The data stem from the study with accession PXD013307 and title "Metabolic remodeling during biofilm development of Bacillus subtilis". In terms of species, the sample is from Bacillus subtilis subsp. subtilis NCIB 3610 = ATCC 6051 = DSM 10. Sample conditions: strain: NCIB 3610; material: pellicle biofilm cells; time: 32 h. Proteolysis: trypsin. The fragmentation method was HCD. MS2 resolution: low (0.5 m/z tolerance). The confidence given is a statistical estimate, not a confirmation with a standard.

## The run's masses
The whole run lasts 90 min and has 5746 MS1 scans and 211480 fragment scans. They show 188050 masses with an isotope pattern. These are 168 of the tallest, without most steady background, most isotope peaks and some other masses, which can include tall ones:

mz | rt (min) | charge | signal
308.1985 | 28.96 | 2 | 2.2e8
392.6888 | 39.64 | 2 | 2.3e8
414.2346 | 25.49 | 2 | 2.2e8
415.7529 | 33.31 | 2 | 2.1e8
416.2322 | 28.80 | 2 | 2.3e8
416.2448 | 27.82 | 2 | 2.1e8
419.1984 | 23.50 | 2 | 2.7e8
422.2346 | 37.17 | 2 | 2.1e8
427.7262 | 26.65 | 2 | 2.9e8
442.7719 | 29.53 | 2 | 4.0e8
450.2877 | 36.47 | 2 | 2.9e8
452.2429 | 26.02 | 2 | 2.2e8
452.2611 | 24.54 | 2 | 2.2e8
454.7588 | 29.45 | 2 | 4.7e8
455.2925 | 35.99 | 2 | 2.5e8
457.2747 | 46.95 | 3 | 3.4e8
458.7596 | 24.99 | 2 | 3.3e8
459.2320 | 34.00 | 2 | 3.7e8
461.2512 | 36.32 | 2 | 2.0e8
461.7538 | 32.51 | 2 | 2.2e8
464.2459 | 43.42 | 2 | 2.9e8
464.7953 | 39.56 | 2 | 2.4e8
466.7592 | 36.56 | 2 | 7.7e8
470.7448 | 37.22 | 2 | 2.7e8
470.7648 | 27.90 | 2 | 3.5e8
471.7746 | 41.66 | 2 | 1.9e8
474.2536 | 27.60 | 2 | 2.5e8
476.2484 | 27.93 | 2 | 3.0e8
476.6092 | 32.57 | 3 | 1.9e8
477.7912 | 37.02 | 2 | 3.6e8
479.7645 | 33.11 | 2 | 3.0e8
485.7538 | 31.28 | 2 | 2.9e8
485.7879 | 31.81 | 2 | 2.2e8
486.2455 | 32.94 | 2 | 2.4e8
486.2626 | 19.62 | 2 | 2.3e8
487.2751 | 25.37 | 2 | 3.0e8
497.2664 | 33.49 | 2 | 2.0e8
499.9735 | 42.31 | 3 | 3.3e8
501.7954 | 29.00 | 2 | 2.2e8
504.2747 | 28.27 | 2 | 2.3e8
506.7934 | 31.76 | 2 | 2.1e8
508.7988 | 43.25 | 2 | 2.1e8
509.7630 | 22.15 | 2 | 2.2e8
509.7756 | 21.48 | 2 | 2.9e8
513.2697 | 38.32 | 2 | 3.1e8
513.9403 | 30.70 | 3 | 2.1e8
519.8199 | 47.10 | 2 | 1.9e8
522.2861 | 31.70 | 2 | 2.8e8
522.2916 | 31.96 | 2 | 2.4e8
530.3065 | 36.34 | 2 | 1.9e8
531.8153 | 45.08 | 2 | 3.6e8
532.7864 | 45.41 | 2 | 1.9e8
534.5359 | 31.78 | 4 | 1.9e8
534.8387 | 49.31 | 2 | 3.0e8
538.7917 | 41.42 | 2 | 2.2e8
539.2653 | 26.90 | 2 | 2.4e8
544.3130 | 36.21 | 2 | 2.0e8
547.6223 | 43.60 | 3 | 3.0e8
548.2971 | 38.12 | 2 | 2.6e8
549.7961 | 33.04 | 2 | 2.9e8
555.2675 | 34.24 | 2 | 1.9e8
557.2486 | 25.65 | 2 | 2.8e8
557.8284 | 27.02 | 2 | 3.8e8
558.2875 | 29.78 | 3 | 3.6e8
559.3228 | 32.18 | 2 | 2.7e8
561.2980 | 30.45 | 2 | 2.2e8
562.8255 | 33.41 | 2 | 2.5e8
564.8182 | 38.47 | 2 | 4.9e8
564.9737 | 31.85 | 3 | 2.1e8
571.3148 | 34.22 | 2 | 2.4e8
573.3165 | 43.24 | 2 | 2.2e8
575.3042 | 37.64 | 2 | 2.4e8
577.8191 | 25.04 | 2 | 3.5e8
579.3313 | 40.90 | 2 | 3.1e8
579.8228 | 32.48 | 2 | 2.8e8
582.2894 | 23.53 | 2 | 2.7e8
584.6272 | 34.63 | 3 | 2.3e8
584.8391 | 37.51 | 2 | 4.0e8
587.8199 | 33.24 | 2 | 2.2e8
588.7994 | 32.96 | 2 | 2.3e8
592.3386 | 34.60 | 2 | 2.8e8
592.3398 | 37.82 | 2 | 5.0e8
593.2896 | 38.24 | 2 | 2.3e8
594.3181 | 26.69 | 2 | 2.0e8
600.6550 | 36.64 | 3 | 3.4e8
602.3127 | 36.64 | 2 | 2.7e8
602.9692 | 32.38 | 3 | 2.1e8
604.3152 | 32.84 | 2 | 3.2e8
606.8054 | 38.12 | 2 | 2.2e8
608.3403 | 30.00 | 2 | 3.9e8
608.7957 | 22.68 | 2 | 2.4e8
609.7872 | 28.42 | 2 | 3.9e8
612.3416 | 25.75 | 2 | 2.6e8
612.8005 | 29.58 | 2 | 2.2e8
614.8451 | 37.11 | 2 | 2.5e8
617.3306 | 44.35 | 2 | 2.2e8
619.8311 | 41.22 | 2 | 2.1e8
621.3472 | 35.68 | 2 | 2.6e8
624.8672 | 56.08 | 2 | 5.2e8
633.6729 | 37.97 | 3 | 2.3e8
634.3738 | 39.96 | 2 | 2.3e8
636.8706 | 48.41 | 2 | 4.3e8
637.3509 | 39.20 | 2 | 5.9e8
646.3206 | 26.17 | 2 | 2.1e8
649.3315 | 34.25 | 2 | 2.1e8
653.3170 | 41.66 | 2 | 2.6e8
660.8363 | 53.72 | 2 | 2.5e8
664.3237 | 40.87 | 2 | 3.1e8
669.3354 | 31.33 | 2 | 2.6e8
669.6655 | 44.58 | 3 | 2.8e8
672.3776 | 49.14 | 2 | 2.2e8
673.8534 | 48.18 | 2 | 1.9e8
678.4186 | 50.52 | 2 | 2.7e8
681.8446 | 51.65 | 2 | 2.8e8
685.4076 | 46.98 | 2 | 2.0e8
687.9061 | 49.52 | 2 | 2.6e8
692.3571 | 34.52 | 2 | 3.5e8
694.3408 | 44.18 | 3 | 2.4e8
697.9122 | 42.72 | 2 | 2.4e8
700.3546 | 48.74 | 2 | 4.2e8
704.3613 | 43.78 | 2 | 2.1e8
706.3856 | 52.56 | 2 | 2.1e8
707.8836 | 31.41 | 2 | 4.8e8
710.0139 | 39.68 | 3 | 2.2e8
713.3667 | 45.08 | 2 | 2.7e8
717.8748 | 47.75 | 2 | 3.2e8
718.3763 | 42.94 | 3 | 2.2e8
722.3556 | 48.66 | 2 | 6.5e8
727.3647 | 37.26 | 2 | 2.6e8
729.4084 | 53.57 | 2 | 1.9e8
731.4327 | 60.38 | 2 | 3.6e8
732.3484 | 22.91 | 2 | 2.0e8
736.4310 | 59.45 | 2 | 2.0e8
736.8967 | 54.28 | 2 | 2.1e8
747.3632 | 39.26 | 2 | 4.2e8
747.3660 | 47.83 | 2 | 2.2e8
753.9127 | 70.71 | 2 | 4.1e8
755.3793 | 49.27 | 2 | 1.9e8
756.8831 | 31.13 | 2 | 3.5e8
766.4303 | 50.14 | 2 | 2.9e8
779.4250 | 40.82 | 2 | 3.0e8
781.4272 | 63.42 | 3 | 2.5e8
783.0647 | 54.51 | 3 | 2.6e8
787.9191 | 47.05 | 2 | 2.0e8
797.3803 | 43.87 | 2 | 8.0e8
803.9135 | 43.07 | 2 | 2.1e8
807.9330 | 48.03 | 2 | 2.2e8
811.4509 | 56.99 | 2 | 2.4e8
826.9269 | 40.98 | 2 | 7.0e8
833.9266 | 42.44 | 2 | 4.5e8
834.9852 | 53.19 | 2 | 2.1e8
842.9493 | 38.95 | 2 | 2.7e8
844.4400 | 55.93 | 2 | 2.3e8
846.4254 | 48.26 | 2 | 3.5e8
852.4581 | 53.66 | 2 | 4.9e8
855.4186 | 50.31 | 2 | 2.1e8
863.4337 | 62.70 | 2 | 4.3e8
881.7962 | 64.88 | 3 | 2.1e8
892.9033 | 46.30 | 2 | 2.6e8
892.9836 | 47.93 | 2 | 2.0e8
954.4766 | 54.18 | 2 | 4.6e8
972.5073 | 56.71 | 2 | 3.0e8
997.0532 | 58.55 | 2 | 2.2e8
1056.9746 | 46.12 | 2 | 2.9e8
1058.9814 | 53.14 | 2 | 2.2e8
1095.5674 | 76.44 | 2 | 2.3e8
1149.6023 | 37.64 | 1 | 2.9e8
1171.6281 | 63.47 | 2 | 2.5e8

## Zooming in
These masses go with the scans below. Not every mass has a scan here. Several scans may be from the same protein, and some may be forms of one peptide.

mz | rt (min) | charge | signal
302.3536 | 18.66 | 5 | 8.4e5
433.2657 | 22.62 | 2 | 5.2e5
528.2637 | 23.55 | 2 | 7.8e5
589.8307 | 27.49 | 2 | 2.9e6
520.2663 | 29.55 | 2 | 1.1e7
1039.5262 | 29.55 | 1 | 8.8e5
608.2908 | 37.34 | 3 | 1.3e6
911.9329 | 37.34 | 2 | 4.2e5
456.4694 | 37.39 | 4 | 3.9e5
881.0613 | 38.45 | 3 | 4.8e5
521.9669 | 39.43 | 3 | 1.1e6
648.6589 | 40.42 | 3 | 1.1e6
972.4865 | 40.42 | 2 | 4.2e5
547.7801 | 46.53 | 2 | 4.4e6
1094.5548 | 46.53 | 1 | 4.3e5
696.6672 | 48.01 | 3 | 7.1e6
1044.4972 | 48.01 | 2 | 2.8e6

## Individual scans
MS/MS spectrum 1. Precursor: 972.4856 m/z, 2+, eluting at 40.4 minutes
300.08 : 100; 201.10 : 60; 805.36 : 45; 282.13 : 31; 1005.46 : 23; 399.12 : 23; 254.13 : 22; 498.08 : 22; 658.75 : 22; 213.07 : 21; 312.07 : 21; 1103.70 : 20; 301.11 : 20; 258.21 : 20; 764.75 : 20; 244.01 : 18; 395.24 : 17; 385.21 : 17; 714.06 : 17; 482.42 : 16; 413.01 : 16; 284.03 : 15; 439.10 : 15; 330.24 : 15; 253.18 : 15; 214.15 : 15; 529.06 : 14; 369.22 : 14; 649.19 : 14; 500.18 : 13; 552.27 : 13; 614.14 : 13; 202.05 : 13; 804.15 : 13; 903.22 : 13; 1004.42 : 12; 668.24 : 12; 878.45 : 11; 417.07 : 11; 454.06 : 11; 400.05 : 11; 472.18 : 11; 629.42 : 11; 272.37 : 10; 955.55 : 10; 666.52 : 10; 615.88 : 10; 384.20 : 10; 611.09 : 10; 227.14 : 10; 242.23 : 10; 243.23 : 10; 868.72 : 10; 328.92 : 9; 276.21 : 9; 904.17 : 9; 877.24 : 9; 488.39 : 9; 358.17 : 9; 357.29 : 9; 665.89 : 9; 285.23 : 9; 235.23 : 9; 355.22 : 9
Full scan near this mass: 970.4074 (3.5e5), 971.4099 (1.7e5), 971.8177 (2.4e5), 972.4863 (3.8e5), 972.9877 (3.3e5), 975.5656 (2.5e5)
Potential peptides: {"EAVLSEPDVTVHDLYEK": "99%"}
Protein: Uncharacterized NAD(P)H oxidoreductase YdeQ (ydeQ, P96674)
Peak identities: 201.10 [b2] | 276.21 [y2] | 282.13 [b3-H2O] | 300.08 [b3] | 385.21 [a4] | 395.24 [b4-H2O] | 413.01 [b4] | 439.10 [y3] | 472.18 [a5] | 500.18 [b5] | 552.27 [y4] | 629.42 [b6] | 804.15 [y6] | 903.22 [y7] | 904.17 [y7 isotope] | 1004.42 [y8] | 1103.70 [y9]

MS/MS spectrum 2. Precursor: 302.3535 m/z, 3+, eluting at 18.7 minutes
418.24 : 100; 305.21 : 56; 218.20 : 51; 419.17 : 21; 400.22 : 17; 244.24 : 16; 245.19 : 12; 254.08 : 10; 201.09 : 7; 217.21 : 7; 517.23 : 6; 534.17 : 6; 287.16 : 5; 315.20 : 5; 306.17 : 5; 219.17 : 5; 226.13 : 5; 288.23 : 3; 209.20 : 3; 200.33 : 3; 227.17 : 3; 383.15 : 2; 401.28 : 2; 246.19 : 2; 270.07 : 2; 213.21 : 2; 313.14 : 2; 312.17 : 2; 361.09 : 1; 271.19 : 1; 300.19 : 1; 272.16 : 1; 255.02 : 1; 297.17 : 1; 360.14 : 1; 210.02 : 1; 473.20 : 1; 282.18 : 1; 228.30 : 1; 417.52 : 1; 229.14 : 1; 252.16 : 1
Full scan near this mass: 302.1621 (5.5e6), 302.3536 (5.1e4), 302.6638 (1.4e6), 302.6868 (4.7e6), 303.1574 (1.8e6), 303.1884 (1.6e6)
Potential peptides: no reliable match

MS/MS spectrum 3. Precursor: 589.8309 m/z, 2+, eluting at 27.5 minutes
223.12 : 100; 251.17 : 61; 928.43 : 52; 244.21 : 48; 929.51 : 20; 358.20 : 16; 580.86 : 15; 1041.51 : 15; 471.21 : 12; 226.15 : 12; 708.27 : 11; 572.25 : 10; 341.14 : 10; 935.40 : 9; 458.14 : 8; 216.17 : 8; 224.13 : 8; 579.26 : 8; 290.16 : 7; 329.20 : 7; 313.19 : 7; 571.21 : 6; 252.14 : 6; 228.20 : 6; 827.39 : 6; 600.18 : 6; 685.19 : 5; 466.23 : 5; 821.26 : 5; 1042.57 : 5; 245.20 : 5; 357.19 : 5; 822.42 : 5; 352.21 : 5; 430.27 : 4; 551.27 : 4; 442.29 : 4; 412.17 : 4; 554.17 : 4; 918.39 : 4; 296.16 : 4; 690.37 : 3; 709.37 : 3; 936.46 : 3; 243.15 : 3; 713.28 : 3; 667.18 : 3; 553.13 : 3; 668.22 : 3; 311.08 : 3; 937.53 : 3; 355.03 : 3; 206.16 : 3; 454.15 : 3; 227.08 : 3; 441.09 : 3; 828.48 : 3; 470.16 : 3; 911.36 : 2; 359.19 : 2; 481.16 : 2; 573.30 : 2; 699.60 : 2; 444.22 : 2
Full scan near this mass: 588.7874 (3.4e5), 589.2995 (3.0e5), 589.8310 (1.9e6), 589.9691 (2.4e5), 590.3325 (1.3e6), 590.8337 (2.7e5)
Potential peptides: {"HITNIELNPK": "99%"}
Protein: Uncharacterized NAD(P)H oxidoreductase YdeQ (ydeQ, P96674)
Peak identities: 223.12 [a2] | 226.15 [y2-H2O] | 244.21 [y2] | 251.17 [b2] | 341.14 [y3-NH3] | 352.21 [b3] | 357.19 [y6²⁺] | 358.20 [y3] | 359.19 [y3 isotope] | 454.15 [y4-NH3] | 466.23 [b4] | 471.21 [y4] | 551.27 [a5] | 579.26 [b5] | 580.86 [prec-H2O²⁺] | 600.18 [y5] | 690.37 [b6-H2O] | 708.27 [b6] | 709.37 [b6 isotope] | 713.28 [y6] | 827.39 [y7] | 828.48 [y7 isotope] | 918.39 [b8-NH3] | 928.43 [y8] | 929.51 [y8 isotope] | 935.40 [b8] | 936.46 [b8 isotope] | 1041.51 [y9] | 1042.57 [y9 isotope]

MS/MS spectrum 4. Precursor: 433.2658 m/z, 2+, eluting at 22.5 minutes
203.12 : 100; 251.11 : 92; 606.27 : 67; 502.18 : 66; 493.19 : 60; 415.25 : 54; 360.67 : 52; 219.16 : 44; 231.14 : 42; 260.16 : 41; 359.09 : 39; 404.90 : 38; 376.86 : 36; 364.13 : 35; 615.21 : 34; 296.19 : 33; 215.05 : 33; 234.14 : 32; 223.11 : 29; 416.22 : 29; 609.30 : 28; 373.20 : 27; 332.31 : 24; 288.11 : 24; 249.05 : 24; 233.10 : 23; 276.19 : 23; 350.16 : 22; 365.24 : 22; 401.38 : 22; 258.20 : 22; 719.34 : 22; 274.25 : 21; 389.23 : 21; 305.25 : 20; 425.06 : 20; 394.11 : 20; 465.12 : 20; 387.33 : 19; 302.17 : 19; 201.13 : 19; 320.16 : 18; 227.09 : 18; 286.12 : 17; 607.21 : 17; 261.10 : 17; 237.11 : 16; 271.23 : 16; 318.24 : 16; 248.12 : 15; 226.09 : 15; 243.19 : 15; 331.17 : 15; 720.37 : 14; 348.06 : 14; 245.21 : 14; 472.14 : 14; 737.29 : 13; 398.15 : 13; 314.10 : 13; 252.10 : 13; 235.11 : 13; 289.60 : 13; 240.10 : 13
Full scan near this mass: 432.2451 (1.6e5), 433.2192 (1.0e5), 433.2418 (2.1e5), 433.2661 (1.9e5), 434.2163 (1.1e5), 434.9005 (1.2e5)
Potential peptides: unknown

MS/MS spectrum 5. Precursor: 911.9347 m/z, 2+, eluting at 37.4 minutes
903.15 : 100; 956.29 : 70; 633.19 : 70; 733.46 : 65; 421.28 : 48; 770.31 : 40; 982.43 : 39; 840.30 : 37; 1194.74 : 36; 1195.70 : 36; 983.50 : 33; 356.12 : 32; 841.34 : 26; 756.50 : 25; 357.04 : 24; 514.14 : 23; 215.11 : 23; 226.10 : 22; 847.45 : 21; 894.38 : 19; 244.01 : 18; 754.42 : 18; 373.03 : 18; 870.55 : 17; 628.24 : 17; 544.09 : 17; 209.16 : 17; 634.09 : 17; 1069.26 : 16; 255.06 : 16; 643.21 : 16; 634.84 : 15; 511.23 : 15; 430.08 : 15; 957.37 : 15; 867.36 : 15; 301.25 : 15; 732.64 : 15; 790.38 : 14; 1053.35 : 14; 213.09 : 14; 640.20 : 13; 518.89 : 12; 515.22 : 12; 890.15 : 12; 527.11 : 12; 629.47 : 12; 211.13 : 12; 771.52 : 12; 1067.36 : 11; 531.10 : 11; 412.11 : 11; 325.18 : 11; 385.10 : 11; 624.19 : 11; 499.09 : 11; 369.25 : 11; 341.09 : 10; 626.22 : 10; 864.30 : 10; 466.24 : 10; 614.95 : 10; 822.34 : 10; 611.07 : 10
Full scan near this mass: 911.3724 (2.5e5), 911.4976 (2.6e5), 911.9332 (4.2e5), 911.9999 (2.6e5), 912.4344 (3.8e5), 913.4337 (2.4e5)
Potential peptides: {"DKGENPLIWHPDMDR": "99%"}
Protein: Uncharacterized N-acetyltransferase YlbP (ylbP, O34468)
Peak identities: 226.10 [b2-H2O] | 244.01 [b2] | 301.25 [b3] | 412.11 [b4-H2O] | 421.28 [y3] | 430.08 [b4] | 527.11 [b5-NH3] | 544.09 [b5] | 624.19 [b6-NH3] | 633.19 [y5] | 634.09 [y5 isotope] | 754.42 [b7] | 770.31 [y6] | 790.38 [y13²⁺] | 867.36 [b8] | 903.15 [prec-H2O²⁺] | 956.29 [y7] | 957.37 [y7 isotope] | 1053.35 [b9] | 1069.26 [y8]

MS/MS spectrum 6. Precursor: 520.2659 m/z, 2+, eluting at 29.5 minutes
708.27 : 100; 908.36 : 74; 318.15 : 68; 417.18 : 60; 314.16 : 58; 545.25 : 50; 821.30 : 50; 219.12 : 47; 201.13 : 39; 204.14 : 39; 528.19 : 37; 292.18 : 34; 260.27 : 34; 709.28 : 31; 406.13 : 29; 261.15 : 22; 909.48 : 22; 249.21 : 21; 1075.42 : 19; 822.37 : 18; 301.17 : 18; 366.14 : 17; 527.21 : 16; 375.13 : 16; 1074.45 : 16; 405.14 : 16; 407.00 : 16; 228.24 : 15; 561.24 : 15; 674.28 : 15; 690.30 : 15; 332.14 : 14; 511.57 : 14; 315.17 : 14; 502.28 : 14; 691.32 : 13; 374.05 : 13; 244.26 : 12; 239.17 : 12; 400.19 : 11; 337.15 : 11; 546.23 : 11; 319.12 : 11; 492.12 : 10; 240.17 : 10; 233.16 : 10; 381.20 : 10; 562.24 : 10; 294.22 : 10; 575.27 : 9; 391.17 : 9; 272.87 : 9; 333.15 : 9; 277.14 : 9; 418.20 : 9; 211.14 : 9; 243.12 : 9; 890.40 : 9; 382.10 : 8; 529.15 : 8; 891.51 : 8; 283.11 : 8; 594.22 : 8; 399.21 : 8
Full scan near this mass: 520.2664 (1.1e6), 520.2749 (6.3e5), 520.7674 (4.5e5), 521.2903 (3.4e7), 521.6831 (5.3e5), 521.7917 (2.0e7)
Potential peptides: {"MSLYQVNGK": "99%"}
Protein: Uncharacterized N-acetyltransferase YlbP (ylbP, O34468)
Peak identities: 204.14 [y2] | 219.12 [b2] | 314.16 [b3-H2O] | 318.15 [y3] | 332.14 [b3] | 400.19 [y4-NH3] | 417.18 [y4] | 418.20 [y4 isotope] | 528.19 [y5-NH3] | 529.15 [y5-NH3 isotope] | 545.25 [y5] | 546.23 [y5 isotope] | 708.27 [y6] | 709.28 [y6 isotope] | 821.30 [y7] | 822.37 [y7 isotope] | 890.40 [y8-H2O] | 908.36 [y8] | 909.48 [y8 isotope]

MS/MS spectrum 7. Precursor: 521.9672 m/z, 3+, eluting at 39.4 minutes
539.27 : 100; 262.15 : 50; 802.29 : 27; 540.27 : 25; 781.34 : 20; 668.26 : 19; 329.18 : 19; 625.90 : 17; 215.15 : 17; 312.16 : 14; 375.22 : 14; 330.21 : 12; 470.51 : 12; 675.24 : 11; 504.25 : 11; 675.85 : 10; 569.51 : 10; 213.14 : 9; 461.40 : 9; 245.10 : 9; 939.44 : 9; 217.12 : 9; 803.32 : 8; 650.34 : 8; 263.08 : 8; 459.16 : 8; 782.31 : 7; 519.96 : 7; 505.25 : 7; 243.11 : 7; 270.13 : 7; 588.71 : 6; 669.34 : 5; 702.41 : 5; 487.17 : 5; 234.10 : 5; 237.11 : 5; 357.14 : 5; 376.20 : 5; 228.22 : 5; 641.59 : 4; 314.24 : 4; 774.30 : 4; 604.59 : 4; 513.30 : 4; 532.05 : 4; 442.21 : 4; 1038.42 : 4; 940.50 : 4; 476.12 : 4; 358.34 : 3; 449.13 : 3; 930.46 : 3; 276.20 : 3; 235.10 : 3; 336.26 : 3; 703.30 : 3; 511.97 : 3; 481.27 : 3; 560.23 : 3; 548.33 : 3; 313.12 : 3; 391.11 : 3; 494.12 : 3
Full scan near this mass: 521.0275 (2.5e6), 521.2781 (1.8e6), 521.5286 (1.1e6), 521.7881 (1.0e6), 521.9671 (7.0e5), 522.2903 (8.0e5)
Potential peptides: {"TLVLVVHPNIESSR": "98%"}
Protein: Uncharacterized NAD(P)H oxidoreductase YdeQ (ydeQ, P96674)
Peak identities: 215.15 [b2] | 245.10 [y2-NH3] | 262.15 [y2] | 314.24 [b3] | 461.40 [y8-H2O²⁺] | 470.51 [y8²⁺] | 519.96 [y9²⁺] | 569.51 [y10²⁺] | 625.90 [y11²⁺] | 675.24 [y12²⁺] | 802.29 [y7] | 803.32 [y7 isotope] | 939.44 [y8] | 940.50 [y8 isotope]

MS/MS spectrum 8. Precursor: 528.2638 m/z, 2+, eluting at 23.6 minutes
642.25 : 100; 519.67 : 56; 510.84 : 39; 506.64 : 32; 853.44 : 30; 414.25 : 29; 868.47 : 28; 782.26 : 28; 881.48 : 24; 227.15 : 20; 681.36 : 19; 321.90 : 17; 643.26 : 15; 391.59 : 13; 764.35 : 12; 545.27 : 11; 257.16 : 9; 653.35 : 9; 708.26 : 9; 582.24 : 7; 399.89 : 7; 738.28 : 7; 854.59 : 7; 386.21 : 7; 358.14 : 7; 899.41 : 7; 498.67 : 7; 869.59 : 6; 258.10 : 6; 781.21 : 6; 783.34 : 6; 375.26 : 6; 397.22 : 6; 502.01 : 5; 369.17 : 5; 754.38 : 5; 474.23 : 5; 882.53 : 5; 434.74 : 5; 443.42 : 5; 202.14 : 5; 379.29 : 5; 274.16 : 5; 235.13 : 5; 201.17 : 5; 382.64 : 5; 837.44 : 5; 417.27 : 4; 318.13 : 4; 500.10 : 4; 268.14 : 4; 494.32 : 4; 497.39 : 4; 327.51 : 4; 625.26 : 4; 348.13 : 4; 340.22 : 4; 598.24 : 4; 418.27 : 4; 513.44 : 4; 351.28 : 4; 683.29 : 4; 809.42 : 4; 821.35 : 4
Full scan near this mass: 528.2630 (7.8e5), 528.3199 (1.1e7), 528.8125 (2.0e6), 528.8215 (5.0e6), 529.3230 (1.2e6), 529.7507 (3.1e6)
Relative to scan 6, this peptide measures about 16.00 Da heavier. Shared peaks include that scan's y3, y4, y5, y6 and y7. Moved by the same mass: that scan's b2 to 235.13, b3 to 348.13.
Potential peptides: {"M(+15.99)SLYQVNGK": "95%"}
Protein: Uncharacterized N-acetyltransferase YlbP (ylbP, O34468)
Peak identities: 235.13 [b2] | 318.13 [y3] | 348.13 [b3] | 417.27 [y4] | 519.67 [prec-H2O²⁺] | 545.27 [y5] | 708.26 [y6] | 738.28 [b6] | 821.35 [y7]

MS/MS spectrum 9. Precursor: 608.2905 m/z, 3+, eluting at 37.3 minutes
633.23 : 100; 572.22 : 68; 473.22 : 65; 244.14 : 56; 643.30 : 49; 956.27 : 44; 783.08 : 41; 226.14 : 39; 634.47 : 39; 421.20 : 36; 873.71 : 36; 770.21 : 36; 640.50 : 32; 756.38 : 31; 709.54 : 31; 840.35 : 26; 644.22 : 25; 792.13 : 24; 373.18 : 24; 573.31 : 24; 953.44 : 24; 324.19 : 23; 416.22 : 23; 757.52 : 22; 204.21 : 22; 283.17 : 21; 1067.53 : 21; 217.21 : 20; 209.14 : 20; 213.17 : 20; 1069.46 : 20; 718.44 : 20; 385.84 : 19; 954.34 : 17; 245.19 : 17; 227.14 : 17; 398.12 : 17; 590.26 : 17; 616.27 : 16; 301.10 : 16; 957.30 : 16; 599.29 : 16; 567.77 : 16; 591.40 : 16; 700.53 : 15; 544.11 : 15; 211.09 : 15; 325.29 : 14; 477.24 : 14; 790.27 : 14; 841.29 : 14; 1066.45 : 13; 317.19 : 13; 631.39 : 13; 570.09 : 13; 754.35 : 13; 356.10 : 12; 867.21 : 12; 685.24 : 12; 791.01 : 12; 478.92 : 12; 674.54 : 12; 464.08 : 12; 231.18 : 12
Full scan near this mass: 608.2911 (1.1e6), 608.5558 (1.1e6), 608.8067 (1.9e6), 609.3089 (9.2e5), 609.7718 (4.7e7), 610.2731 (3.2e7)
The same neutral mass as scan 5, at another charge and at about the same time. Recurring here: scan 5's b3, b7, y3, y5, y6, y7, y8 and y13²⁺.
Potential peptides: {"DKGENPLIWHPDMDR": "99%"}
Protein: Uncharacterized N-acetyltransferase YlbP (ylbP, O34468)
Peak identities: 211.09 [y3²⁺] | 244.14 [b2] | 301.10 [b3] | 317.19 [y5²⁺] | 385.84 [y6²⁺] | 421.20 [y3] | 478.92 [y7²⁺] | 633.23 [y5] | 640.50 [y10²⁺] | 754.35 [b7] | 770.21 [y6] | 790.27 [y13²⁺] | 956.27 [y7] | 957.30 [y7 isotope] | 1069.46 [y8]

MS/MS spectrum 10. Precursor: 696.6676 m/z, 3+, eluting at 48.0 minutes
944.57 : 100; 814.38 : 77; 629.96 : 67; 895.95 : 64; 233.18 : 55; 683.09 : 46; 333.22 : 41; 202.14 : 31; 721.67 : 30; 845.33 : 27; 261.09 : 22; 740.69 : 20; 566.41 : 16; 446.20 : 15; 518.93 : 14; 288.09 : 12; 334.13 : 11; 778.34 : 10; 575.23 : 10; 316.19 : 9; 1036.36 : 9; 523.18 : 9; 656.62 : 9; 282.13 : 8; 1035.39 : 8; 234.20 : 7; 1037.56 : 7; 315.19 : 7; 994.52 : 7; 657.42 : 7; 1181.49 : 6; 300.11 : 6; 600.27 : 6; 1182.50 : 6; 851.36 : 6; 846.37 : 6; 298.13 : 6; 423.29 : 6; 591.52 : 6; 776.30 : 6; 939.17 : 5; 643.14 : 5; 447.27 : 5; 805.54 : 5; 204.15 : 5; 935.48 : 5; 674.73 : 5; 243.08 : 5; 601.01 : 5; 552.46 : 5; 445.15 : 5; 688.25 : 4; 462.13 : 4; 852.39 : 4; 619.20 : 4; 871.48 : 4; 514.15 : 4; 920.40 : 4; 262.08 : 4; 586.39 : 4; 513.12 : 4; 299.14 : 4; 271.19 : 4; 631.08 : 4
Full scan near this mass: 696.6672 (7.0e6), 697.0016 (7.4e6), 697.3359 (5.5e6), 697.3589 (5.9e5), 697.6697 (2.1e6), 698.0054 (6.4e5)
Potential peptides: {"SNPYFDNRQDYLELWK": "99%"}
Protein: Uncharacterized N-acetyltransferase YlbP (ylbP, O34468)
Peak identities: 202.14 [b2] | 271.19 [a3] | 282.13 [b3-NH3] | 288.09 [y4²⁺] | 315.19 [y2-H2O] | 316.19 [y2-NH3] | 333.22 [y2] | 445.15 [b4-NH3] | 446.20 [y3] | 447.27 [y3 isotope] | 462.13 [b4] | 575.23 [y4] | 619.20 [b10²⁺] | 629.96 [y14³⁺] | 683.09 [y10²⁺] | 688.25 [y5] | 740.69 [y11²⁺] | 814.38 [y12²⁺] | 851.36 [y6] | 994.52 [b8]

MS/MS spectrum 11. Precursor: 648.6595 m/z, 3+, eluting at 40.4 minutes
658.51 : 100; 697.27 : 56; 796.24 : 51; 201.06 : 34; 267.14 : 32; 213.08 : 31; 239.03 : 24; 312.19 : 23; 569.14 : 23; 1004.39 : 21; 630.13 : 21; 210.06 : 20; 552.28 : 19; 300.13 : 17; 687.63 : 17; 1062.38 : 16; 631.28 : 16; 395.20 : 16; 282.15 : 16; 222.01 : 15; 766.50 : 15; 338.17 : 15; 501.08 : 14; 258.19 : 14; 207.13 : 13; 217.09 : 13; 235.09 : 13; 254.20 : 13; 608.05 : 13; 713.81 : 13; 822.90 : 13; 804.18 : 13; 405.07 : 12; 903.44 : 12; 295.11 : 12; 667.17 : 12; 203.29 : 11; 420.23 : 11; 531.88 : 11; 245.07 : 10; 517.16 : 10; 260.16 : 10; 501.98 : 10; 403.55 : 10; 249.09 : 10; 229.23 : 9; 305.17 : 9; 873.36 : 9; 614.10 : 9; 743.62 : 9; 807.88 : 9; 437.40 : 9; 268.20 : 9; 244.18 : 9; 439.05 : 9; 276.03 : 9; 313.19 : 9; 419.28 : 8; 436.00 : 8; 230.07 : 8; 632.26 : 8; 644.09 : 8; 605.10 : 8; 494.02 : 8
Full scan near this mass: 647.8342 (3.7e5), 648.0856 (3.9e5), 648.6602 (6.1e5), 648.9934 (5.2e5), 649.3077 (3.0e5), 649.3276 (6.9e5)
The same neutral mass as scan 1, at another charge and at about the same time. Shared peaks include scan 1's b2, b3, y2, y3, y6, y7 and y8.
Potential peptides: {"EAVLSEPDVTVHDLYEK": "99%"}
Protein: Uncharacterized NAD(P)H oxidoreductase YdeQ (ydeQ, P96674)
Peak identities: 201.06 [b2] | 276.03 [y2] | 282.15 [b3-H2O] | 300.13 [b3] | 395.20 [b4-H2O] | 439.05 [y3] | 494.02 [y8-H2O²⁺] | 552.28 [y4 or y9²⁺] | 658.51 [y11²⁺] | 667.17 [y5] | 697.27 [b13²⁺] | 766.50 [y13²⁺] | 804.18 [y6] | 822.90 [y14²⁺] | 903.44 [y7] | 1004.39 [y8]

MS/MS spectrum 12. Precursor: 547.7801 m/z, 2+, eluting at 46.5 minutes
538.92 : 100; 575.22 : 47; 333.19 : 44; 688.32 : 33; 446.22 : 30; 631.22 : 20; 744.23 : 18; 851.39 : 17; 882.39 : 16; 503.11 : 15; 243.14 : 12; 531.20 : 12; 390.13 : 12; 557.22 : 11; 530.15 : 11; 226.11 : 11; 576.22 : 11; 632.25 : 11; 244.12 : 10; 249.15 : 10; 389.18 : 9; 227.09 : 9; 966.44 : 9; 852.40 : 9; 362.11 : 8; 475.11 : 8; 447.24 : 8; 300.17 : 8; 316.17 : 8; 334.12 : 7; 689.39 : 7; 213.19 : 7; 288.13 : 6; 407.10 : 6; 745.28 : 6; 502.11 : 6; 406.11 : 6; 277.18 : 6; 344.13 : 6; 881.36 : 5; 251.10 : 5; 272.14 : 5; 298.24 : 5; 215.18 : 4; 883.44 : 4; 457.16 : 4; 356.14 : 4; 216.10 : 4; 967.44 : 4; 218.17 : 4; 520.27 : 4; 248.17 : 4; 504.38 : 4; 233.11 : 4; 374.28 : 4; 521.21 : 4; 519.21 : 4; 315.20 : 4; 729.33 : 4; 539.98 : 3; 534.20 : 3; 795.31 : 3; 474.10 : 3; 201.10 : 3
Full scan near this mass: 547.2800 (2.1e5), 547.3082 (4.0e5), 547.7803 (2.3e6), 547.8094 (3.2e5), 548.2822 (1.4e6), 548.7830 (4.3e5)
Against scan 10, the neutral mass is about 993.44 Da lighter. Recurring here: scan 10's y2, y3, y4, y4²⁺, y5 and y6.
Potential peptides: {"QDYLELWK": "99%"}
Protein: Uncharacterized N-acetyltransferase YlbP (ylbP, O34468)
Peak identities: 226.11 [b2-H2O] | 288.13 [y4²⁺] | 315.20 [y2-H2O] | 316.17 [y2-NH3] | 333.19 [y2] | 389.18 [b3-H2O] | 390.13 [b3-NH3] | 407.10 [b3] | 446.22 [y3] | 447.24 [y3 isotope] | 502.11 [b4-H2O] | 503.11 [b4-NH3] | 520.27 [b4] | 538.92 [prec-H2O²⁺] | 557.22 [y4-H2O] | 575.22 [y4] | 576.22 [y4 isotope] | 631.22 [b5-H2O] | 688.32 [y5] | 689.39 [y5 isotope] | 744.23 [b6-H2O] | 851.39 [y6] | 852.40 [y6 isotope] | 966.44 [y7] | 967.44 [y7 isotope]

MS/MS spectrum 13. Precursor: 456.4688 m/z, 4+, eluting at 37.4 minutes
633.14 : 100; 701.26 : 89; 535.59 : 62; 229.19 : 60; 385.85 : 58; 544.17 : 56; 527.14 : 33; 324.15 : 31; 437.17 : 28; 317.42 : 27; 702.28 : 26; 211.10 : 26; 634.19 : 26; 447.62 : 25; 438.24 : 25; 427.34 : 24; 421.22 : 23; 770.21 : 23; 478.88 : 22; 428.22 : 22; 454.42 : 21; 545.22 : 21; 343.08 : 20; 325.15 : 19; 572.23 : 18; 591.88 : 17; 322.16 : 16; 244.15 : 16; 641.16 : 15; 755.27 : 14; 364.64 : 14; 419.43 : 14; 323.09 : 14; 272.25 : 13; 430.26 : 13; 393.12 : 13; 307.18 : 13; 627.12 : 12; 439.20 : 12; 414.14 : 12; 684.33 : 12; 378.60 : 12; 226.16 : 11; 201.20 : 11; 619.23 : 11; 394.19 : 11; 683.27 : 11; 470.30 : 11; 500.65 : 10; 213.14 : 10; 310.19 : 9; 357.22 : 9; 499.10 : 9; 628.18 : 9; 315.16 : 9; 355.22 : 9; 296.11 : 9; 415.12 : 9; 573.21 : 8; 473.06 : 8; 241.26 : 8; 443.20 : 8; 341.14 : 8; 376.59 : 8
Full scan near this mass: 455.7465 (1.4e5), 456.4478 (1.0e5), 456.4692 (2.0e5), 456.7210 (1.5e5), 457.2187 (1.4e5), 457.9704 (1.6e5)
Same neutral mass as scan 9, in a different charge state and at about the same time. The peaks in common include that scan's b2, y3, y5, y6, y6²⁺ and y7²⁺.
Potential peptides: {"DKGENPLIWHPDMDR": "99%"}
Protein: Uncharacterized N-acetyltransferase YlbP (ylbP, O34468)
Peak identities: 244.15 [b2] | 385.85 [y6²⁺] | 421.22 [y3] | 478.88 [y7²⁺] | 535.59 [y8²⁺] | 544.17 [b5] | 545.22 [b5 isotope] | 591.88 [y9²⁺] | 633.14 [y5] | 634.19 [y5 isotope] | 641.16 [b6] | 770.21 [y6]

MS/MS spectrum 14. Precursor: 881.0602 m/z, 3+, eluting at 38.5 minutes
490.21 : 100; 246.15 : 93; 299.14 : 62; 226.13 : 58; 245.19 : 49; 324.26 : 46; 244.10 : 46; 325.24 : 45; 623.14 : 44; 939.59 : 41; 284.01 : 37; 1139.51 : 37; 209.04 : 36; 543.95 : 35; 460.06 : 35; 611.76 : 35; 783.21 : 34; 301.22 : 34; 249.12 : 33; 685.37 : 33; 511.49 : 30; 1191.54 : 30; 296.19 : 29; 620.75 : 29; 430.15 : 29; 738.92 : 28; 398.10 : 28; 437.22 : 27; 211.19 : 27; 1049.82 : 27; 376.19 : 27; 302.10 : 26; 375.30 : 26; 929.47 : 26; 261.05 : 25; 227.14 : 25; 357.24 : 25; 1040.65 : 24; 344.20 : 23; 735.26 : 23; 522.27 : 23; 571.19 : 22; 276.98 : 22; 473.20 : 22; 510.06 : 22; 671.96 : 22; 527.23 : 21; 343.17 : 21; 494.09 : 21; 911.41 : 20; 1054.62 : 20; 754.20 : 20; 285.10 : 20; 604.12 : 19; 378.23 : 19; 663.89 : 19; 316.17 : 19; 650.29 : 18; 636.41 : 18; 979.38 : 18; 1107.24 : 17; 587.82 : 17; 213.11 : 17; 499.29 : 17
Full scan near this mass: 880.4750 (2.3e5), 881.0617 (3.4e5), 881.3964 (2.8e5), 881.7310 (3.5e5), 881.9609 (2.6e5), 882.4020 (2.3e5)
Compared with scan 5, this peptide measures about 818.30 Da heavier. Shared peaks include that scan's b2, b3, b4 and b7.
Potential peptides: {"DKGENPLIWHPDM(+15.99)DREMTPGESA": "50%", "DKGENPLIWHPDMDREM(+15.99)TPGESA": "35%"}
Protein: Uncharacterized N-acetyltransferase YlbP (ylbP, O34468)
Peak identities for the leading candidate: 244.10 [b2] | 301.22 [b3] | 430.15 [b4] | 460.06 [y5] | 527.23 [b9²⁺ or b5-NH3] | 620.75 [y11²⁺] | 754.20 [b7] | 911.41 [b15²⁺] | 1049.82 [y18²⁺]

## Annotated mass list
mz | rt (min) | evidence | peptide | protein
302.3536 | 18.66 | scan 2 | unassigned | -
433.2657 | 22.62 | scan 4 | unassigned | -
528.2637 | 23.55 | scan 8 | M(+15.99)SLYQVNGK | ylbP
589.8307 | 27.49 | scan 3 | HITNIELNPK | ydeQ
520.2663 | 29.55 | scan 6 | MSLYQVNGK | ylbP
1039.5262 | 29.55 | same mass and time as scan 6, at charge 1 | MSLYQVNGK | ylbP
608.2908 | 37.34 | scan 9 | DKGENPLIWHPDMDR | ylbP
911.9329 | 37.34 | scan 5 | DKGENPLIWHPDMDR | ylbP
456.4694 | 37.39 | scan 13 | DKGENPLIWHPDMDR | ylbP
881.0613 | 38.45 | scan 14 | DKGENPLIWHPDM(+15.99)DREMTPGESA (site uncertain) | ylbP
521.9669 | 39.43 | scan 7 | TLVLVVHPNIESSR | ydeQ
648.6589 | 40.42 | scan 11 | EAVLSEPDVTVHDLYEK | ydeQ
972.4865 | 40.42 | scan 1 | EAVLSEPDVTVHDLYEK | ydeQ
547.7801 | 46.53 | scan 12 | QDYLELWK | ylbP
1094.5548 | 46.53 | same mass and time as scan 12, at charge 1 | QDYLELWK | ylbP
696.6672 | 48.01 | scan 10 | SNPYFDNRQDYLELWK | ylbP
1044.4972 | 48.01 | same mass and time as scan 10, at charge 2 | SNPYFDNRQDYLELWK | ylbP

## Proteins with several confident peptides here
- Scans 1, 3, 7 and 11: 3 peptides of Uncharacterized NAD(P)H oxidoreductase YdeQ (ydeQ, P96674). These scans cover residues 6-19, 26-42 and 172-181 of its 197 residues.
- Scans 5, 6, 8, 9, 10, 12, 13 and 14: 5 peptides of Uncharacterized N-acetyltransferase YlbP (ylbP, O34468). These scans cover residues 60-84 and 138-160 of its 160 residues.